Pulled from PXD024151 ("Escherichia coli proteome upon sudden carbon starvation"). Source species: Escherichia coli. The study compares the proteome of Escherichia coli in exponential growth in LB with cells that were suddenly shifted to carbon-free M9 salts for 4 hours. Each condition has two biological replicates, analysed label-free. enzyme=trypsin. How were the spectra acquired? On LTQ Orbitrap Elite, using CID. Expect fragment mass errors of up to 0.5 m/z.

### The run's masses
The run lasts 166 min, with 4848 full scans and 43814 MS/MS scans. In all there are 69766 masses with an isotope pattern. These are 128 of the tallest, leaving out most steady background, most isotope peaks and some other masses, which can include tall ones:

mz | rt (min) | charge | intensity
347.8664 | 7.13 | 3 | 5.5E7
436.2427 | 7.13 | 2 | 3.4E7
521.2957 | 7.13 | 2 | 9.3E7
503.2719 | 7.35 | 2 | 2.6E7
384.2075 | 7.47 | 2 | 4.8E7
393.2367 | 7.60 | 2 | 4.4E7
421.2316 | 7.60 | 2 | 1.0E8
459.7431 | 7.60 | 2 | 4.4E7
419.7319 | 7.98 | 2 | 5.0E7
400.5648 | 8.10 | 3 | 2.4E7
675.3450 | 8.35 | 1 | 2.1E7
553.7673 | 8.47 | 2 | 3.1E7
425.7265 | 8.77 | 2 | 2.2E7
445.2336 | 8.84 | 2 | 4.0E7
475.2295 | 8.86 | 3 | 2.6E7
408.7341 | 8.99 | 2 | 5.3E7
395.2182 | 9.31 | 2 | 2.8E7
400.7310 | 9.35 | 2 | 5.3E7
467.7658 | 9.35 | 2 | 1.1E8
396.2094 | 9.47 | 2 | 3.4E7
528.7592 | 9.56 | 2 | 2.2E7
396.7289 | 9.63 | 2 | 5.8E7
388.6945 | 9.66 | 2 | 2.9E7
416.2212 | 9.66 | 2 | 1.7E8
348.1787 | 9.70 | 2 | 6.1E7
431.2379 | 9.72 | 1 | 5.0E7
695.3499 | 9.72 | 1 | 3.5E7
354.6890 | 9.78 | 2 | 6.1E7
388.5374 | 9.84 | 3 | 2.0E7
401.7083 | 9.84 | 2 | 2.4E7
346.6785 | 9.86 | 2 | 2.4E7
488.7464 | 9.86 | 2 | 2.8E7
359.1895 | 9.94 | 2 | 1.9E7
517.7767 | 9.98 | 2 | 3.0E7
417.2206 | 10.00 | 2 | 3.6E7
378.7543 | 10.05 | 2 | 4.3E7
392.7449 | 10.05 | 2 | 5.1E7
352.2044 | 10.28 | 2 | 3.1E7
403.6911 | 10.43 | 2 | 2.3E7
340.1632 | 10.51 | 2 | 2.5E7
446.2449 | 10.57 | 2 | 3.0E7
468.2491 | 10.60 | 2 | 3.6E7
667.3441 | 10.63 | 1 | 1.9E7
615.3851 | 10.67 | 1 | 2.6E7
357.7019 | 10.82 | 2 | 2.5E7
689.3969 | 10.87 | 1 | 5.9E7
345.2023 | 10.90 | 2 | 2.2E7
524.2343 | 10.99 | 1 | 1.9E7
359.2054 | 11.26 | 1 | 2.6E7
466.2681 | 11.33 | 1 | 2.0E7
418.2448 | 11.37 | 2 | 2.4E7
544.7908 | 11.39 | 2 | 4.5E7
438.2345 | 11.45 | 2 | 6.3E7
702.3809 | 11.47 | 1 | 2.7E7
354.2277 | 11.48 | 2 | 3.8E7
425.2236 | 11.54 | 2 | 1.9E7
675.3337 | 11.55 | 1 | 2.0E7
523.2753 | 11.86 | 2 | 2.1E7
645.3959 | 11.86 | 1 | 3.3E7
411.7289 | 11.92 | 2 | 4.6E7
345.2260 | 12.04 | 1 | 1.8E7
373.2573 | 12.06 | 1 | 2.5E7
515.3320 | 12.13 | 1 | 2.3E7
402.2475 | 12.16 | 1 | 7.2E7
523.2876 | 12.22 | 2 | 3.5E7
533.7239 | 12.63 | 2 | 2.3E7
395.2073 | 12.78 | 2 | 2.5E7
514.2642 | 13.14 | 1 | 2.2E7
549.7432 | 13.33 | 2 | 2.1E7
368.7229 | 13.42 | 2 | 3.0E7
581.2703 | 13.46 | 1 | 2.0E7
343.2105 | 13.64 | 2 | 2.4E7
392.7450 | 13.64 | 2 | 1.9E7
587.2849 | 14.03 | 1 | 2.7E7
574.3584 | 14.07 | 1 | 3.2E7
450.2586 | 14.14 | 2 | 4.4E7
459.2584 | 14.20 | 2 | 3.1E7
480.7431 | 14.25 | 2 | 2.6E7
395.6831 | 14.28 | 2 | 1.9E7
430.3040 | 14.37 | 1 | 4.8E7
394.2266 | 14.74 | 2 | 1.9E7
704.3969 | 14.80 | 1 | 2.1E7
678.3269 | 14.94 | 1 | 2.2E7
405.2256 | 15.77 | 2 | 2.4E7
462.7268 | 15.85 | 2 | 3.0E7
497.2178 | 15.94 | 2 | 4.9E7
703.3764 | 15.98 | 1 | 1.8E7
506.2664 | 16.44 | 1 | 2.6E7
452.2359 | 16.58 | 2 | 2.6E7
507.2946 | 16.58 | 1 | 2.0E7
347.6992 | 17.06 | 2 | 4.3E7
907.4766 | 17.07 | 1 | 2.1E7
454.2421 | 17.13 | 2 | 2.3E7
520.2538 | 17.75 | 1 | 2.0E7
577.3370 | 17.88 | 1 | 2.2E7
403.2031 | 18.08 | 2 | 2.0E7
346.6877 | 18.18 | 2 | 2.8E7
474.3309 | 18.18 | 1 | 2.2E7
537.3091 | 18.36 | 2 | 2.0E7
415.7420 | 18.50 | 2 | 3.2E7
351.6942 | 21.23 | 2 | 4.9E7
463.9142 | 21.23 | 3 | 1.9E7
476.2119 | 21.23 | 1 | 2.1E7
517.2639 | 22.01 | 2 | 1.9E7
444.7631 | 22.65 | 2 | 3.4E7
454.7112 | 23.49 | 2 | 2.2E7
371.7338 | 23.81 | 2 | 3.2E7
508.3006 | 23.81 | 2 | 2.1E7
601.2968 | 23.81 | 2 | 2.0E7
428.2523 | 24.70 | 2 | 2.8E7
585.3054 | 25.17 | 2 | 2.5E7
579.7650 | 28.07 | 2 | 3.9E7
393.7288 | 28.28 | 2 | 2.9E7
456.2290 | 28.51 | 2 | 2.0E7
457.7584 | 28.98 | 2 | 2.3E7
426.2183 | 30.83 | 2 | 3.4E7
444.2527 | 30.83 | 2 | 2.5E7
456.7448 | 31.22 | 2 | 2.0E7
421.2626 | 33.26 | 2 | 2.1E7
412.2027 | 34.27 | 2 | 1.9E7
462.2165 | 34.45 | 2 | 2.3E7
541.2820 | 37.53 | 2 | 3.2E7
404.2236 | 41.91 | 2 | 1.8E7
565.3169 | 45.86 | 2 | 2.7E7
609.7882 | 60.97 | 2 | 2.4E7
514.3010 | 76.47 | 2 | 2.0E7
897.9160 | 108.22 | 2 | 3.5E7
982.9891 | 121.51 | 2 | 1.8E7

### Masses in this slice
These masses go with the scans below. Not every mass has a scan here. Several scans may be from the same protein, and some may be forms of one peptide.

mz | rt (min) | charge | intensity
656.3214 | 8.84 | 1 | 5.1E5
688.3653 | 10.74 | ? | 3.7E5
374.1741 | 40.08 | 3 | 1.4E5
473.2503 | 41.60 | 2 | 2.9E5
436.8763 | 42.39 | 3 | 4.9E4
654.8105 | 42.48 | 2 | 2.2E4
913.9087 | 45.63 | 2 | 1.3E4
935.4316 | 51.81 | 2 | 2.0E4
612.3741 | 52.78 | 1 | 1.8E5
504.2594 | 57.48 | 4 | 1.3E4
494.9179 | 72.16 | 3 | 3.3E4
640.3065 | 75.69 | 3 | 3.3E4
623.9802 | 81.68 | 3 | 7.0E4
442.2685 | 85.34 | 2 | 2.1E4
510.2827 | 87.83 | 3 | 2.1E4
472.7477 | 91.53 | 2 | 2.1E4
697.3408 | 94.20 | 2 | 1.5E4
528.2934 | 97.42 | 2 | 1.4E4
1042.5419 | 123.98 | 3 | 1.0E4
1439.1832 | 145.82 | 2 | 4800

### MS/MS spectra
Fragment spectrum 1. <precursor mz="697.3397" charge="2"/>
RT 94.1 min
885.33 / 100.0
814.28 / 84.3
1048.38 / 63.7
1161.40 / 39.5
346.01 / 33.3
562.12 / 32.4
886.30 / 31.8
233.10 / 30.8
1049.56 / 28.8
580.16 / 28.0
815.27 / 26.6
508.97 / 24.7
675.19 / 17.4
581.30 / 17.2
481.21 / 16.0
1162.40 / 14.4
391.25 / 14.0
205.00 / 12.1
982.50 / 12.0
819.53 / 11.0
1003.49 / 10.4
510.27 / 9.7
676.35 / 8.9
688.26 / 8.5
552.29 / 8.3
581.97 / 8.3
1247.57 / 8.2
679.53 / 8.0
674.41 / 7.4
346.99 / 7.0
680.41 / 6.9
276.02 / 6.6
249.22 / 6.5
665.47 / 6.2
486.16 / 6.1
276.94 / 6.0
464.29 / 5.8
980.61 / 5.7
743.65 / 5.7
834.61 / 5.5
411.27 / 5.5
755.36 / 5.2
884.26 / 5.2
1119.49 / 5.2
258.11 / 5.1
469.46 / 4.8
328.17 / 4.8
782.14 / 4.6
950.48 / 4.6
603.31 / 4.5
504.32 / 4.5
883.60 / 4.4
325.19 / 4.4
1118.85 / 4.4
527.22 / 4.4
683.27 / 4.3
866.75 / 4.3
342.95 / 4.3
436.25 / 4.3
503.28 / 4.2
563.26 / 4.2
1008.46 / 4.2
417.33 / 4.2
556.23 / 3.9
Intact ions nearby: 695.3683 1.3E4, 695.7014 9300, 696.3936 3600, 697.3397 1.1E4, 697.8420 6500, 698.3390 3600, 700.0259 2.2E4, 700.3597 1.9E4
Best candidate: TMLYAIN[-17.0265]GGVDEK
Confidence in the match: 70%
Could also be: none
From: Formate acetyltransferase 1 (pflB, P09373), if the peptide is right
Ions assigned: a2 (205.00); b2 (233.10); y2-H2O (258.11); y2 (276.02); b3-H2O (328.17); b3 (346.01); y3 (391.25); a4 (481.21); b4 (508.97); a5 (552.29); b5-H2O (562.12); b5-H2O isotope (563.26); b5 (580.16); b6-H2O (675.19); b6-H2O isotope (676.35); y7-H2O (683.27); precursor-H2O 2+ (688.26); y8 (814.28); y8 isotope (815.27); y9 (885.33); y9 isotope (886.30); b10 (1003.49); y10 (1048.38); y10 isotope (1049.56); y11 (1161.40); y11 isotope (1162.40); b12 (1247.57)

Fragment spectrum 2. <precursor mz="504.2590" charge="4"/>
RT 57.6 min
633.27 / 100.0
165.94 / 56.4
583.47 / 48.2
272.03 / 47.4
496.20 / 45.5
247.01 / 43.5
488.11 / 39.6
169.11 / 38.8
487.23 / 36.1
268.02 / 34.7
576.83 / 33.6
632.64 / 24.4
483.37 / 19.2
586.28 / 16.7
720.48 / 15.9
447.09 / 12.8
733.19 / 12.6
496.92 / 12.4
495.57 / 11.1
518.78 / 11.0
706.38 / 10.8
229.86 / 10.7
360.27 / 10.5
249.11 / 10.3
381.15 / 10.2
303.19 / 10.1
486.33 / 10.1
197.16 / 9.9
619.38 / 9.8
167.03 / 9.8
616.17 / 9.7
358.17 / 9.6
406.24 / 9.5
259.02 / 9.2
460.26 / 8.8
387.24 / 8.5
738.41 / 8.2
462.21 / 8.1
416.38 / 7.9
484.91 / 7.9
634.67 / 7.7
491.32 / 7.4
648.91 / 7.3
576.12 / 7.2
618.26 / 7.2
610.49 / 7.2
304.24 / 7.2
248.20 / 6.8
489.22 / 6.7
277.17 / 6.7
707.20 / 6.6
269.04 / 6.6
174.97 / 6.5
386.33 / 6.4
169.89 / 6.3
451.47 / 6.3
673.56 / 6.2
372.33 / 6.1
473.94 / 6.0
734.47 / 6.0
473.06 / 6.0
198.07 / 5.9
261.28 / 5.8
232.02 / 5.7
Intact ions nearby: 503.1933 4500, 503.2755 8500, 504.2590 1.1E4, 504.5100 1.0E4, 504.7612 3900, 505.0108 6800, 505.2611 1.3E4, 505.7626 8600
Best candidate: APVPVYAHVSM[+15.9949]INGDDGKK
Confidence in the match: 90%
Could also be: none
From: Glutamate--tRNA ligase (gltX, P04805)
Ions assigned: b2 (169.11); b3 (268.02); y4 (447.09); y17 3+ (616.17); y6 (619.38); y7 (733.19)

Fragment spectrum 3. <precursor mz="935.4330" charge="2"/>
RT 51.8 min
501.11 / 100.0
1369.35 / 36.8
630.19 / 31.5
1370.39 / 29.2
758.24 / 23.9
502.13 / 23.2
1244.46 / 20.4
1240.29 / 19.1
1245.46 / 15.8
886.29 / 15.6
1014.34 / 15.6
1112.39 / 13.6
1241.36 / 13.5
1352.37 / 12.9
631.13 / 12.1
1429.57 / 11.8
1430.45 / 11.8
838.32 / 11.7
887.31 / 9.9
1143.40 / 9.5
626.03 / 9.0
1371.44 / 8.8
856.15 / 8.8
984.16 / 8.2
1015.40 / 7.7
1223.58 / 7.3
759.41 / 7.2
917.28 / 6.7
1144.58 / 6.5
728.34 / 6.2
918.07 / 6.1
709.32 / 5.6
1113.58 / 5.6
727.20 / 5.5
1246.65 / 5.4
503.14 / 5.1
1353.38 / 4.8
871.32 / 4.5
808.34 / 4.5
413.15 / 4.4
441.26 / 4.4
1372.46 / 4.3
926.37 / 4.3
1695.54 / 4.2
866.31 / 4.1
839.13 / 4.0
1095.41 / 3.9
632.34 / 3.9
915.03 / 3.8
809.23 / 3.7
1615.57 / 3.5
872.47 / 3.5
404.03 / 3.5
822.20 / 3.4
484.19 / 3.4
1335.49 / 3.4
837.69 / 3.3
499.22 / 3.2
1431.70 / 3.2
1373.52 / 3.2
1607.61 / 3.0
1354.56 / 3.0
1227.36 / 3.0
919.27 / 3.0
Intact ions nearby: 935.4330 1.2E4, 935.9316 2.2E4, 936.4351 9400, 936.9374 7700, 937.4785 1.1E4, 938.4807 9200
Best candidate: [+26.0157]-NNWGQTEQQQEPSAAR
Confidence in the match: 85%
Could also be: none
From: ATP-dependent protease ATPase subunit HslU (hslU, P0A6H6)
Ions assigned: y4 (404.03); a3 (413.15); y5-NH3 (484.19); y5 (501.11); y5 isotope (502.13); b5 (626.03); y6 (630.19); y6 isotope (631.13); b6 (727.20); y7 (758.24); y7 isotope (759.41); y14 2+ (808.34); b7-H2O (838.32); b7 (856.15); y8 (886.29); y8 isotope (887.31); precursor-H2O 2+ (926.37); b8 (984.16); y9 (1014.34); y9 isotope (1015.40); b9-NH3 (1095.41); b9 (1112.39); b9 isotope (1113.58); y10 (1143.40); y10 isotope (1144.58); y11-NH3 (1227.36); b10 (1240.29); b10 isotope (1241.36); y11 (1244.46); y11 isotope (1245.46); b11-NH3 (1352.37); b11-NH3 isotope (1353.38); b11 (1369.35); b11 isotope (1370.39); y13 (1429.57); y13 isotope (1430.45); b14-NH3 (1607.61); y14 (1615.57); b15 (1695.54)

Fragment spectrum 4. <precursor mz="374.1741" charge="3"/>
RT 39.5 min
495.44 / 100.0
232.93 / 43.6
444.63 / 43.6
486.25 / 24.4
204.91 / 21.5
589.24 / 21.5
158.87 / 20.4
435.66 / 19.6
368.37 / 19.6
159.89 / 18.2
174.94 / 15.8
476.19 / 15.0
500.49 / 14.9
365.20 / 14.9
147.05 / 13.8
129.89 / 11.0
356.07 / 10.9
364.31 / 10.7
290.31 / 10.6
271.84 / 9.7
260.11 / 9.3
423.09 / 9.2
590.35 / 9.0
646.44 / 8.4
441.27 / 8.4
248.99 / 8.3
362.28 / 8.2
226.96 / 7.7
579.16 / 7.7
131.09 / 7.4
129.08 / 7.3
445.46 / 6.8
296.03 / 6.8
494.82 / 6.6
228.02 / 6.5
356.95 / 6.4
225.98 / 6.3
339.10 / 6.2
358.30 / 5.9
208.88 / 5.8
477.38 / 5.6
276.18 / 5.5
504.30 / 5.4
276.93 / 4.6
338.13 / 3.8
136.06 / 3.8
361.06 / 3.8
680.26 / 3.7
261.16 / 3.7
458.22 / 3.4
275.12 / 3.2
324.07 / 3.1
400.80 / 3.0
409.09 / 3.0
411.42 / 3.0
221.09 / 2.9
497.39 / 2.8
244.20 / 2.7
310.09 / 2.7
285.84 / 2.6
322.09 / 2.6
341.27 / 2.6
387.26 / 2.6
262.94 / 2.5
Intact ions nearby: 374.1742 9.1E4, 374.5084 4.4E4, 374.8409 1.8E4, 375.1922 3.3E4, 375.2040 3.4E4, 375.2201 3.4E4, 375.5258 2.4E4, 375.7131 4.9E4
Best candidate: MTAHTPC[+57.0215]FR
Confidence in the match: 99%
Could also be: none
From: Serine--tRNA ligase (serS, P0A8L3)
Ions assigned: y1 (174.94); a2 (204.91); b2 (232.93); b5 2+ (271.84); y4 2+ (290.31); y2 (322.09); precursor-H2O 3+ (368.37); y6 2+ (409.09); b4-H2O (423.09); b4 (441.27); y7 2+ (444.63); y8 2+ (495.44); y4 (579.16); y5 (680.26)

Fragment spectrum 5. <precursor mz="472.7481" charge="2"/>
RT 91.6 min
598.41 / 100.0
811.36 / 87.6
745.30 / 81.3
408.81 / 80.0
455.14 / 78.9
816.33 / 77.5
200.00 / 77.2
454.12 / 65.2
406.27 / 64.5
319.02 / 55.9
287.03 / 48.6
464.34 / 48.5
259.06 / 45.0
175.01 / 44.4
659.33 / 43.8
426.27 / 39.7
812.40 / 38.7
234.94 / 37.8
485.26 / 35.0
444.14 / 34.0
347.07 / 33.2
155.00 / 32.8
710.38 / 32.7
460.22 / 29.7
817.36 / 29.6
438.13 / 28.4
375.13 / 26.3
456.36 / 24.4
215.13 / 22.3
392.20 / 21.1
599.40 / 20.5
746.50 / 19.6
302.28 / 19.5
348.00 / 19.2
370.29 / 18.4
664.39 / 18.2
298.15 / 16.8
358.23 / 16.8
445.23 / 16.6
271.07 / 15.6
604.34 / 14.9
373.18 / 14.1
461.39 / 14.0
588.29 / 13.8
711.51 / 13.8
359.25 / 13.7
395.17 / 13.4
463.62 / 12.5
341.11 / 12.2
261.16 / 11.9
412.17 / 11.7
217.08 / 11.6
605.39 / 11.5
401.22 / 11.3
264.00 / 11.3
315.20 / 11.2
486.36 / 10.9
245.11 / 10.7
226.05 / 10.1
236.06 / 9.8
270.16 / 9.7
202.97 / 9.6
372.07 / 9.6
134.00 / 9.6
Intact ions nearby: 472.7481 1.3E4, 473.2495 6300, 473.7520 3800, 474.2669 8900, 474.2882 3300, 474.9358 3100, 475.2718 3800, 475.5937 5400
Best candidate: GAAFLHLTD
Confidence in the match: 99%
Could also be: none
From: N-acetyl-D-glucosamine kinase (nagK, Q8X8E1)
Ions assigned: y1 (134.00); b3 (200.00); y2 (234.94); b4 (347.07); y6 2+ (373.18); b8 2+ (406.27); y7 2+ (408.81); y8 2+ (444.14); b5 (460.22); precursor-H2O 2+ (463.62); y4 (485.26); y4 isotope (486.36); y5 (598.41); y5 isotope (599.40); b7 (710.38); b7 isotope (711.51); y6 (745.30); b8 (811.36); b8 isotope (812.40); y7 (816.33); y7 isotope (817.36)

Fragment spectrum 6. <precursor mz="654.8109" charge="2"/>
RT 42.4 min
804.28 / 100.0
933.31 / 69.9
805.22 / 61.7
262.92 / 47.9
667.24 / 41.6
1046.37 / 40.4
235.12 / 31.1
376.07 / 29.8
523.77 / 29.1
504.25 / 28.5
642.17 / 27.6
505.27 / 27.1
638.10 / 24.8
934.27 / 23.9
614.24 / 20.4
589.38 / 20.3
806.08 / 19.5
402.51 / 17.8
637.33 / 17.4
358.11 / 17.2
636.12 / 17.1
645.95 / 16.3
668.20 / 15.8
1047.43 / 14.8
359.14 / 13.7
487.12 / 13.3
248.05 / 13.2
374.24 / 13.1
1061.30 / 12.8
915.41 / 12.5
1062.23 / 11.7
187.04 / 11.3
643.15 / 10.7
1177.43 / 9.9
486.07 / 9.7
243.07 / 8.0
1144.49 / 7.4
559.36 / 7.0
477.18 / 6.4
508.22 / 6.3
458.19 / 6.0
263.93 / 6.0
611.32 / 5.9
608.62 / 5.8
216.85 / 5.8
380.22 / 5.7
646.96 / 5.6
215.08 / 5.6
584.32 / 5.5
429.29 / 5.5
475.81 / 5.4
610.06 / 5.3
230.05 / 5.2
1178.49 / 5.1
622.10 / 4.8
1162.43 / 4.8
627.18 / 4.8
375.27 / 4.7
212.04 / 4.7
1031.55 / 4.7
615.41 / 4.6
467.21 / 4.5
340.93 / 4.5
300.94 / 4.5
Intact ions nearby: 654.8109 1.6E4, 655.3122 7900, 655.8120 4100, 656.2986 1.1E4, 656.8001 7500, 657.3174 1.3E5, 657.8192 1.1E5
Best candidate: MMLEHYQQTK
Confidence in the match: 99%
Could also be: none
From: Aldehyde dehydrogenase B (aldB, P37685)
Ions assigned: y2-H2O (230.05); a2 (235.12); y2 (248.05); b2 (262.92); y3-H2O or b3-H2O (358.11); b3 or y3 (376.07); y6 2+ (402.51); a4 (477.18); b4-H2O or y4-NH3 (487.12); y4 (504.25); y8 2+ (523.77); y9 2+ (589.38); b5 (642.17); b5 isotope (643.15); precursor-H2O 2+ (645.95); y5 (667.24); y5 isotope (668.20); y6 (804.28); y7-H2O or b7-H2O (915.41); y7 (933.31); y7 isotope (934.27); y8 (1046.37); y8 isotope (1047.43); b8 (1061.30); b9-H2O (1144.49); b9 (1162.43); y9 (1177.43); y9 isotope (1178.49)

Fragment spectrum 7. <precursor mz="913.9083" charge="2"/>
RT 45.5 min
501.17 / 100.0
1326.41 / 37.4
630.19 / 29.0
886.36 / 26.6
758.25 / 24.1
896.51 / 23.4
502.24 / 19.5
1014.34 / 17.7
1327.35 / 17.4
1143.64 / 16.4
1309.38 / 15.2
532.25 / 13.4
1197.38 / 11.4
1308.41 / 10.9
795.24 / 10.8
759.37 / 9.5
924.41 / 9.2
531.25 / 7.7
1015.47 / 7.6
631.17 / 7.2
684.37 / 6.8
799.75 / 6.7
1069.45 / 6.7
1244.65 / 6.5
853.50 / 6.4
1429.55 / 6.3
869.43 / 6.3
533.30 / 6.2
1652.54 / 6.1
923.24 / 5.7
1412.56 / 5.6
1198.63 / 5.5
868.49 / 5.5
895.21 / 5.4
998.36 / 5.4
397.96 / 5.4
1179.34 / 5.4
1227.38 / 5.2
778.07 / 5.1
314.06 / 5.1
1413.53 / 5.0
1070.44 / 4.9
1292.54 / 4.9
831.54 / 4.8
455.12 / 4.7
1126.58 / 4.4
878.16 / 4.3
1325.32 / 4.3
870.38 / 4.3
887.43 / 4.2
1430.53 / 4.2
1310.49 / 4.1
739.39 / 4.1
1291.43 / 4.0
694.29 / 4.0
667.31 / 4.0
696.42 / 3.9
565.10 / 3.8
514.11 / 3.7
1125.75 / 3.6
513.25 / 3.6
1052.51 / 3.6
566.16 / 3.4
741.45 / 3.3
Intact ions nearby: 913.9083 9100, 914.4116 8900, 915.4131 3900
Best candidate: NNWGQ[-17.0265]TEQQQEPSAAR
Confidence in the match: 30%
Could also be: N[-17.0265]NWGQTEQQQEPSAAR, probability 20%; NN[-17.0265]WGQTEQQQEPSAAR, probability 20%
The doubt is over which residue is modified.
From: ATP-dependent protease ATPase subunit HslU (hslU, P0A6H6), if the peptide is right
Ions assigned (first sequence): b3-NH3 (397.96); b4-NH3 (455.12); y5 (501.17); y5 isotope (502.24); b5-H2O (565.10); y6 (630.19); y6 isotope (631.17); y7 (758.25); y7 isotope (759.37); b7-H2O (795.24); y14 2+ (799.75); y8 (886.36); y8 isotope (887.43); b8-H2O (923.24); y9 (1014.34); y9 isotope (1015.47); b9 (1069.45); b9 isotope (1070.44); b10-H2O (1179.34); b10 (1197.38); y11-NH3 (1227.38); b11-H2O (1308.41); b11-NH3 (1309.38); b11-NH3 isotope (1310.49); b11 (1326.41); b11 isotope (1327.35); y13 (1412.56); y13 isotope (1413.53); b15 (1652.54)

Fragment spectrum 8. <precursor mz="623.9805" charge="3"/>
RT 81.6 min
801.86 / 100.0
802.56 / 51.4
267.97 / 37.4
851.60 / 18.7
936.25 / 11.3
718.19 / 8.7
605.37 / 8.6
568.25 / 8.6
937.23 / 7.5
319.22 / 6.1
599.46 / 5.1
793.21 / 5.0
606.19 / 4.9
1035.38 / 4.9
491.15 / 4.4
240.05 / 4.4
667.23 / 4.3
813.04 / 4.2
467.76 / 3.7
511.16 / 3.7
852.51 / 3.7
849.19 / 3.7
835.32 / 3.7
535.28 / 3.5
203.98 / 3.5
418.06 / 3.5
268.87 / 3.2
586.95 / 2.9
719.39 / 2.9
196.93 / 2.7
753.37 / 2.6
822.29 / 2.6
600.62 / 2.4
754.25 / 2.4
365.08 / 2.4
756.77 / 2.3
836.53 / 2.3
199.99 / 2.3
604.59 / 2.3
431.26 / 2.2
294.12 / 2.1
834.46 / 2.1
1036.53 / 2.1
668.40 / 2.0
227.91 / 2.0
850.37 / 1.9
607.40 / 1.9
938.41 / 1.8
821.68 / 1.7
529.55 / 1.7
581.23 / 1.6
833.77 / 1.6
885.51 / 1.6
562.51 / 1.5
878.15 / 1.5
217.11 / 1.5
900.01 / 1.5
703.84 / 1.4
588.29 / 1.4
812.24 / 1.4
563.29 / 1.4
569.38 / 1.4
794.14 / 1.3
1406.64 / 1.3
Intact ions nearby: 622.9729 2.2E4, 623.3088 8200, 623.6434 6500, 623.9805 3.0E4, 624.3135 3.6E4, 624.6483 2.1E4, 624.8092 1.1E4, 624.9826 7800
Best candidate: APVPVYAHVSMINGDDGK
Confidence in the match: 98%
Could also be: none
From: Glutamate--tRNA ligase (gltX, P04805)
Ions assigned: y2 (203.98); a3 (240.05); b3 (267.97); b4 (365.08); b8 2+ (418.06); b9 2+ (467.76); y5 (491.15); b10 2+ (511.16); y6 (605.37); y7 (718.19); y14 2+ (753.37); y15 2+ (801.86); b8 (835.32); y8 (849.19); y8 isotope (850.37); y16 2+ (851.60); y9 (936.25); y9 isotope (937.23); y10 (1035.38); y10 isotope (1036.53)

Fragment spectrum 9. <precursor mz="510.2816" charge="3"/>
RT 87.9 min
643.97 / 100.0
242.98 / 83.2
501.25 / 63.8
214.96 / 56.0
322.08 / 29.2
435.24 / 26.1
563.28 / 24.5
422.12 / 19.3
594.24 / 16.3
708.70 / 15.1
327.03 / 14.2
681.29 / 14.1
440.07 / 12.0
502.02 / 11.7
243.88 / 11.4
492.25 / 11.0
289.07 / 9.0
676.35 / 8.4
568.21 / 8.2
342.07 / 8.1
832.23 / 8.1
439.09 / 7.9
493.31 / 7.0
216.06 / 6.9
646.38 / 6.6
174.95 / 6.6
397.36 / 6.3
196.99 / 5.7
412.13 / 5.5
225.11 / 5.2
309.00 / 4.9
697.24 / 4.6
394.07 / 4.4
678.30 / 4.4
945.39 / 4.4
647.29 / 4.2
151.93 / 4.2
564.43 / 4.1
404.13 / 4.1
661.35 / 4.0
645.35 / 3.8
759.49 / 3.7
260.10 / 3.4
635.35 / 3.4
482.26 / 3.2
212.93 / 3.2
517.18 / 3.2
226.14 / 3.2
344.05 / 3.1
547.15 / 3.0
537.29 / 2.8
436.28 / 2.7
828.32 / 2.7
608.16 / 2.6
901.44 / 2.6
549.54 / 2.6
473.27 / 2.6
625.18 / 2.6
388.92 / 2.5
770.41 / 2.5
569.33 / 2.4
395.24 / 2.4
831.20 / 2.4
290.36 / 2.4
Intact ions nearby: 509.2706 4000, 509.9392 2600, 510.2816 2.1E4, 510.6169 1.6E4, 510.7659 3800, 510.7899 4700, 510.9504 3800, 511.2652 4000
Best candidate: LEVNKLGEELDAAK
Confidence in the match: 99%
Could also be: none
From: Serine--tRNA ligase (serS, P0A8L3)
Ions assigned: a2 (214.96); b2 (242.98); y3 (289.07); b3 (342.07); y4 (404.13); b4-NH3 (439.09); y9 2+ (473.27); y5 (517.18); y10 2+ (537.29); b10 2+ (563.28); y11 2+ (594.24); y12 2+ (643.97); b6 (697.24); y13 2+ (708.70); y8 (832.23); y9 (945.39)

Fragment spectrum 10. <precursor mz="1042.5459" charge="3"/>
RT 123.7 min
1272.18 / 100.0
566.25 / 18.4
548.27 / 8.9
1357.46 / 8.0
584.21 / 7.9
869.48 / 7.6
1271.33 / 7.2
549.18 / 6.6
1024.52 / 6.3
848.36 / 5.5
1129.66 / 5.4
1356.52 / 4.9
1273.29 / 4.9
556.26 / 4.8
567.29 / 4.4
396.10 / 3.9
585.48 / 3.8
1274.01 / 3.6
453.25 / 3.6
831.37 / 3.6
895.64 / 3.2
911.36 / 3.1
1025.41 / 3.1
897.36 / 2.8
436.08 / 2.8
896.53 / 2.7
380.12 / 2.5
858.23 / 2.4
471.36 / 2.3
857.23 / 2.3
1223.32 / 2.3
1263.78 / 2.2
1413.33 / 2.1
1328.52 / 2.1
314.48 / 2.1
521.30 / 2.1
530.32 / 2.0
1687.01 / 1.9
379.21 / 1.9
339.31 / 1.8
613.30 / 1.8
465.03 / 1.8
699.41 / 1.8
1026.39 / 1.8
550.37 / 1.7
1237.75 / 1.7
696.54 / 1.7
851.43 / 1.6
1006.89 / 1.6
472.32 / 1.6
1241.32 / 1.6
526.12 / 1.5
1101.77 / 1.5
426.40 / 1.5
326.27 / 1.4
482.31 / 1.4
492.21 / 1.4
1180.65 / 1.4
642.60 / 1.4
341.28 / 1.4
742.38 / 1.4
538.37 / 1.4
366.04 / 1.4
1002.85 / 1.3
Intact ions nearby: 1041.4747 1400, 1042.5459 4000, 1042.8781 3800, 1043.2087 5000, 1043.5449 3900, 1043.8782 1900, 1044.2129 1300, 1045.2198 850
Best candidate: GSVGIGIPGMPETEDGTLYAANVPAASGKPLR
Confidence in the match: 90%
Could also be: none
From: N-acetyl-D-glucosamine kinase (nagK, Q8X8E1)
Ions assigned: b5-H2O (396.10); b6-H2O (453.25); b6 (471.36); b12 2+ (548.27); b7-H2O (566.25); b7-H2O isotope (567.29); b7 (584.21); b10 (869.48); y24 2+ (1223.32); y26 2+ (1328.52); y28 2+ (1413.33)

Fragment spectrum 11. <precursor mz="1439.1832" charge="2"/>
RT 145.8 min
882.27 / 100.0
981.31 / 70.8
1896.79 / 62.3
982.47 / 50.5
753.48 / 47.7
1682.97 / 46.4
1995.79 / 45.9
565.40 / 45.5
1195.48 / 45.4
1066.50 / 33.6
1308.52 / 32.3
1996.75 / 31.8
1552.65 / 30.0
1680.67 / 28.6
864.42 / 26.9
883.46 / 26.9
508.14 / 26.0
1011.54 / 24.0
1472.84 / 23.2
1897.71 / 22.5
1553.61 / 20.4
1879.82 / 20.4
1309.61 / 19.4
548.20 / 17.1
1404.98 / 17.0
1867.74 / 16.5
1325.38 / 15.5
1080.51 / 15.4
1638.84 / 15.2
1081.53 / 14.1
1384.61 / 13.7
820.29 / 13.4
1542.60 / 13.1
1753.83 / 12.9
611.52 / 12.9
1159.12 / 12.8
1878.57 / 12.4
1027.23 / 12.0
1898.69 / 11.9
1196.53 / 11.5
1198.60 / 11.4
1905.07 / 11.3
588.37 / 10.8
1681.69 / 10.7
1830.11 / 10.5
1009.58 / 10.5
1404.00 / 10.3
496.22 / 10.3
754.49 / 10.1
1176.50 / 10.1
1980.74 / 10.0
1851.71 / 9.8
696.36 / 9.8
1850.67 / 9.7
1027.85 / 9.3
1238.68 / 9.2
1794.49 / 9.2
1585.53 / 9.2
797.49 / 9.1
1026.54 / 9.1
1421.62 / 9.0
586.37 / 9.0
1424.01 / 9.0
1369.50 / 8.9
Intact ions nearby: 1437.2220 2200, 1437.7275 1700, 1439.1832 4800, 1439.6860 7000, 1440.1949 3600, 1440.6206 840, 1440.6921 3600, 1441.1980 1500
Best candidate: LMEEISYDASDLSGQNITIDADYVSK
Confidence in the match: 90%
Could also be: none
From: ATP-dependent protease ATPase subunit HslU (hslU, P0A6H6)
Ions assigned: y4 (496.22); a5 (588.37); y7 (797.49); b8 (981.31); b8 isotope (982.47); y9 (1011.54); y11 (1238.68); b16 (1753.83); y18-NH3 (1879.82); y18 (1896.79); y18 isotope (1897.71)

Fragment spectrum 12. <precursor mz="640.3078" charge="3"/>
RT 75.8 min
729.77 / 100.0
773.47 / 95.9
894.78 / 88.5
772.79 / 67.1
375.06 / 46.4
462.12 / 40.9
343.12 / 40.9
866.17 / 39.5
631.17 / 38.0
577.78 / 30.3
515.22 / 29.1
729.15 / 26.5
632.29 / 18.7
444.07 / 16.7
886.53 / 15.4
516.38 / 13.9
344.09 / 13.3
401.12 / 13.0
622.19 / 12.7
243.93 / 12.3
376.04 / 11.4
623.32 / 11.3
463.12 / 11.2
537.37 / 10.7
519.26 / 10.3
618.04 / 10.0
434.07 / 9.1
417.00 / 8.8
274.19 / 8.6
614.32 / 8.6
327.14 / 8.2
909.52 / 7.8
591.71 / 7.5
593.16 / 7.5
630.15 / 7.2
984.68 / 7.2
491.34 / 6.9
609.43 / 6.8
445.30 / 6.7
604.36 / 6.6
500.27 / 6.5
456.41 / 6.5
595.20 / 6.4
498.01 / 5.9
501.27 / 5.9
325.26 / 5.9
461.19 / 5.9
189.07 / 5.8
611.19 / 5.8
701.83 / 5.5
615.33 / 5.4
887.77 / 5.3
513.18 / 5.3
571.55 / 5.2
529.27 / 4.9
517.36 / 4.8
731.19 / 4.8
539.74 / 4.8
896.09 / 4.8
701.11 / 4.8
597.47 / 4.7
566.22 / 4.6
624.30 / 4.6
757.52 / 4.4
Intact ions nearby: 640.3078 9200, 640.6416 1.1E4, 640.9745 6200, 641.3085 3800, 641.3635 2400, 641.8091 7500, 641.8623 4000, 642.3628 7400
Best candidate: MGWSGEPTTSELKNPER
Confidence in the match: 99%
Could also be: none
From: Endo-type membrane-bound lytic murein transglycosylase A (emtA, P0C960)
Ions assigned: b2 (189.07); b3 (375.06); b3 isotope (376.04); y3 (401.12); b4-H2O (444.07); b4 (462.12); b4 isotope (463.12); y4 (515.22); b5 (519.26); y9 2+ (537.37); y15 3+ (577.78); y13 2+ (729.77); y14 2+ (772.79); y15 2+ (866.17); y16 2+ (894.78)

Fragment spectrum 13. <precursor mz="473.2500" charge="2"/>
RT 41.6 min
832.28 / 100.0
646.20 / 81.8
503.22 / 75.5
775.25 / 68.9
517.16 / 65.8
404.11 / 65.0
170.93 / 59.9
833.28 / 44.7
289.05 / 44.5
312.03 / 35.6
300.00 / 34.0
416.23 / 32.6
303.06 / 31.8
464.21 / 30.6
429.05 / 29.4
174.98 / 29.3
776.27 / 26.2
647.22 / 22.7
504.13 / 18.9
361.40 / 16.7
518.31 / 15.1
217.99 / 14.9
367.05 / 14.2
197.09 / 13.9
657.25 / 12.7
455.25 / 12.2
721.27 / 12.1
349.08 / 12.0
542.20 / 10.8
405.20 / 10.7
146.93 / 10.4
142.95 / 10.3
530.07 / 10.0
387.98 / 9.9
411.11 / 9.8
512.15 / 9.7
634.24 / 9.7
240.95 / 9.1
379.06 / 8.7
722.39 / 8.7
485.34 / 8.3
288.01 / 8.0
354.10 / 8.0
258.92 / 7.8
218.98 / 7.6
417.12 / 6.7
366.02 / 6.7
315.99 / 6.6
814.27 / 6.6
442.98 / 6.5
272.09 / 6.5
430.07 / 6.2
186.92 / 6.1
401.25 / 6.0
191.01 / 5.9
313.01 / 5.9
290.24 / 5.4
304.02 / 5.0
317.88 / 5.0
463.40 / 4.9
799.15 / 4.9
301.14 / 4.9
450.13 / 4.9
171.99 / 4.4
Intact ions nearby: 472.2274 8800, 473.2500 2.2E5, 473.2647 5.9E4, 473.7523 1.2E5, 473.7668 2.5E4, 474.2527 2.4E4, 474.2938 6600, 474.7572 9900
Relative to scan 9, this peptide measures about 583.34 Da lighter. Shared peaks include that scan's y3, y4, y5 and y8.
Best candidate: LGEELDAAK
Confidence in the match: 99%
Could also be: none
From: Serine--tRNA ligase (serS, P0A8L3)
Ions assigned: a2 (142.95); y1 (146.93); b2 (170.93); y2 (217.99); y3 (289.05); b3 (300.00); y7 2+ (387.98); y4 (404.11); y4 isotope (405.20); b4-H2O (411.11); b4 (429.05); b4 isotope (430.07); precursor-H2O 2+ (464.21); y5 (517.16); y5 isotope (518.31); b5 (542.20); y6 (646.20); y6 isotope (647.22); b6 (657.25); y7 (775.25); y7 isotope (776.27); b8 (799.15); y8-H2O (814.27); y8 (832.28); y8 isotope (833.28)

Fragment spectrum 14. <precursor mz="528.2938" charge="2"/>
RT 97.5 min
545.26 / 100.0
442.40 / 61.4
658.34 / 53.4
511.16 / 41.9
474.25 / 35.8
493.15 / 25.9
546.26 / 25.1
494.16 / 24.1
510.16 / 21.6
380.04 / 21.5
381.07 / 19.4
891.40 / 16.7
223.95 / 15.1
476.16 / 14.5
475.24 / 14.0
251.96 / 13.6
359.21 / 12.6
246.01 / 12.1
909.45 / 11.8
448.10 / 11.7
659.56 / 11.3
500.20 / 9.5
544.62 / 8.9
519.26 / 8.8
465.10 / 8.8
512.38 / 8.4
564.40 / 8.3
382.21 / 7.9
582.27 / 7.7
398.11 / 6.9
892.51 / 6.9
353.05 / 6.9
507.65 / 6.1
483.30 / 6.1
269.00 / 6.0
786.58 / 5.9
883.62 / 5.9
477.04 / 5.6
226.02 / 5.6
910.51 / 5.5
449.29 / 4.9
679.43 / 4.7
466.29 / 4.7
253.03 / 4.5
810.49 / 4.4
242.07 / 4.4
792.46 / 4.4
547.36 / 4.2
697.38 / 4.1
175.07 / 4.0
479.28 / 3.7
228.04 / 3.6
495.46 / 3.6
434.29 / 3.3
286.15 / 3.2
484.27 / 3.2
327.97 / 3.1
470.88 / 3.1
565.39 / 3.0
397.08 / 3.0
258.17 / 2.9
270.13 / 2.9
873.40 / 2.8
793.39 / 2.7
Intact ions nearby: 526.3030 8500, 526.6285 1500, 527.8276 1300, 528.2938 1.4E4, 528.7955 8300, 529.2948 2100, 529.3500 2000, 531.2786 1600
Best candidate: N[+0.9840]GPQLADLVK
Confidence in the match: 99%
Could also be: none
From: Glutamate--tRNA ligase (gltX, P04805)
Ions assigned: y2-H2O (228.04); a3 (242.07); y2 (246.01); b3-H2O (251.96); y3 (359.21); b4-H2O (380.04); b4 (398.11); y8 2+ (442.40); y4 (474.25); y4 isotope (475.24); b5-H2O (493.15); b5 (511.16); precursor-H2O 2+ (519.26); y5 (545.26); y5 isotope (546.26); b6 (582.27); y6 (658.34); b7 (697.38); b9-H2O (891.40); b9 (909.45); b9 isotope (910.51)

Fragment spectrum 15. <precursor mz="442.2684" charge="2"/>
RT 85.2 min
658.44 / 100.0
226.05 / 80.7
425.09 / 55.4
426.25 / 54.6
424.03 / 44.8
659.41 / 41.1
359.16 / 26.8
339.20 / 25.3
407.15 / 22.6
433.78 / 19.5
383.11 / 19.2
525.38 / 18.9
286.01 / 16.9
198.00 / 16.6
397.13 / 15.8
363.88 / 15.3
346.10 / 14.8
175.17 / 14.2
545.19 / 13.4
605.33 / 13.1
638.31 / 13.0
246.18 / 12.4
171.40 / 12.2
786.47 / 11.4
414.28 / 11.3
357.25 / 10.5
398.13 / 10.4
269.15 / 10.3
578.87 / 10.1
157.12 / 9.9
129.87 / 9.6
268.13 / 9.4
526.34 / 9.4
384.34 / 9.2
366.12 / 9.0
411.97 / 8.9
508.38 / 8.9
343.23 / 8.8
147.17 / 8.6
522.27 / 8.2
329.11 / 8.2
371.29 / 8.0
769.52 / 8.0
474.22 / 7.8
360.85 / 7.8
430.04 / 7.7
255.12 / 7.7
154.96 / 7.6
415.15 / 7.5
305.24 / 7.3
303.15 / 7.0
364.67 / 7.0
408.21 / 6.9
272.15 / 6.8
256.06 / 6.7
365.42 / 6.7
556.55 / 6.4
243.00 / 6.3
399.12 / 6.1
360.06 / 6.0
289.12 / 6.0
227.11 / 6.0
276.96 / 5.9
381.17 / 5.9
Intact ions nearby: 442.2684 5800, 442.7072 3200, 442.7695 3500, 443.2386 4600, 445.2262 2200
Against scan 14, the neutral mass is about 172.05 Da lighter. The peaks in common include scan 14's y2, y3, y4, y5 and y6. Shifted by that mass: that scan's b4 to 226.05 (b2 here), b5 to 339.20 (b3 here), b7 to 525.38 (b5 here).
Best candidate: PQLADLVK
Confidence in the match: 99%
Could also be: none
From: Glutamate--tRNA ligase (gltX, P04805)
Ions assigned: y1 (147.17); b2 (226.05); y2 (246.18); b3 (339.20); y3 (359.16); y3 isotope (360.06); y4 (474.22); b5 (525.38); y5 (545.19); b6 (638.31); y6 (658.44); y6 isotope (659.41); y7 (786.47)

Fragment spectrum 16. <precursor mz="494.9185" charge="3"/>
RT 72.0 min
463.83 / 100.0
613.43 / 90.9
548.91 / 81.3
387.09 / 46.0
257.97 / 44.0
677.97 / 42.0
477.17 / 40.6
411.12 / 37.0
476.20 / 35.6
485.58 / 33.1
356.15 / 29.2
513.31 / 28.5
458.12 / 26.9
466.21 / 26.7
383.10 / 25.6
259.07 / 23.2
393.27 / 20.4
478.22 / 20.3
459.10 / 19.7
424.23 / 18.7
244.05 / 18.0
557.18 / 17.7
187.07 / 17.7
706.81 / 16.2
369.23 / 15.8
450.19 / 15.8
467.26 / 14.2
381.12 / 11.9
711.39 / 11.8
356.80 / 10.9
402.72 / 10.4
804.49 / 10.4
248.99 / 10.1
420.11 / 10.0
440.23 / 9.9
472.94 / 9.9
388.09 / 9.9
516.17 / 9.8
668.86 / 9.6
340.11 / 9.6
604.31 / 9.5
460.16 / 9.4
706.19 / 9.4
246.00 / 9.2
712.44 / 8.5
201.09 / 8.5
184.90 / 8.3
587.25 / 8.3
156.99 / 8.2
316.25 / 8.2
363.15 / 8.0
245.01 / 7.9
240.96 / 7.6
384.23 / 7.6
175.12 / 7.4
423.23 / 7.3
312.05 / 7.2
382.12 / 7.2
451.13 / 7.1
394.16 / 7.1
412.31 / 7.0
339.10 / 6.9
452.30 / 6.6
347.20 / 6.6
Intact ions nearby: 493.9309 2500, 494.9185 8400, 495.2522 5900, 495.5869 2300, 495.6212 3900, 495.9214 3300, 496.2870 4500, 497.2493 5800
Best candidate: AGEEAVPLEAGHRF
Confidence in the match: 99%
Could also be: none
From: Peptidase E (pepE, P0A7C7)
Ions assigned: b3 (257.97); b4 (387.09); b4 isotope (388.09); b5 (458.12); y8 2+ (463.83); y4 (516.17); y10 2+ (548.91); b6 (557.18); y5 (587.25); y11 2+ (613.43); y12 2+ (677.97); y13 2+ (706.81)

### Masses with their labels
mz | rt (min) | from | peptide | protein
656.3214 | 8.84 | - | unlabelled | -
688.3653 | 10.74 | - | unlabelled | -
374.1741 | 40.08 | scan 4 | MTAHTPC[+57.0215]FR | serS
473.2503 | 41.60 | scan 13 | LGEELDAAK | serS
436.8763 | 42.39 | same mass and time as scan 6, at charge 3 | MMLEHYQQTK | aldB
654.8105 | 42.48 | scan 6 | MMLEHYQQTK | aldB
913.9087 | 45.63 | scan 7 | NNWGQ[-17.0265]TEQQQEPSAAR (only a guess) | hslU, if the peptide is right
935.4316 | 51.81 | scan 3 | [+26.0157]-NNWGQTEQQQEPSAAR | hslU
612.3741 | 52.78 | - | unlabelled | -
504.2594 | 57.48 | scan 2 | APVPVYAHVSM[+15.9949]INGDDGKK | gltX
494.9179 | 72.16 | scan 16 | AGEEAVPLEAGHRF | pepE
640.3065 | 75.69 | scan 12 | MGWSGEPTTSELKNPER | emtA
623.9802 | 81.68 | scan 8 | APVPVYAHVSMINGDDGK | gltX
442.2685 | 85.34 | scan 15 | PQLADLVK | gltX
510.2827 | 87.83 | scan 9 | LEVNKLGEELDAAK | serS
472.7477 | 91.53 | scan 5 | GAAFLHLTD | nagK
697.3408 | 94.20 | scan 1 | TMLYAIN[-17.0265]GGVDEK (uncertain) | pflB, if the peptide is right
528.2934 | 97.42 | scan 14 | N[+0.9840]GPQLADLVK | gltX
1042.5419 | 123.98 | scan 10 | GSVGIGIPGMPETEDGTLYAANVPAASGKPLR | nagK
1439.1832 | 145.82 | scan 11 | LMEEISYDASDLSGQNITIDADYVSK | hslU

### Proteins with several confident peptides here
- Scans 2, 8, 14 and 15: 4 peptides of Glutamate--tRNA ligase (gltX, P04805). These scans cover residues 219-237 and 336-345 of its 471 residues.
- Scans 3 and 11: 2 peptides of ATP-dependent protease ATPase subunit HslU (hslU, P0A6H6). These scans cover residues 141-156 and 402-427 of its 443 residues. Scan 7 may belong here too.
- Scans 4, 9 and 13: 3 peptides of Serine--tRNA ligase (serS, P0A8L3). These scans cover residues 73-86 and 260-268 of its 430 residues.
- Scans 5 and 10: 2 peptides of N-acetyl-D-glucosamine kinase (nagK, Q8X8E1). These scans cover residues 58-89 and 295-303 of its 303 residues.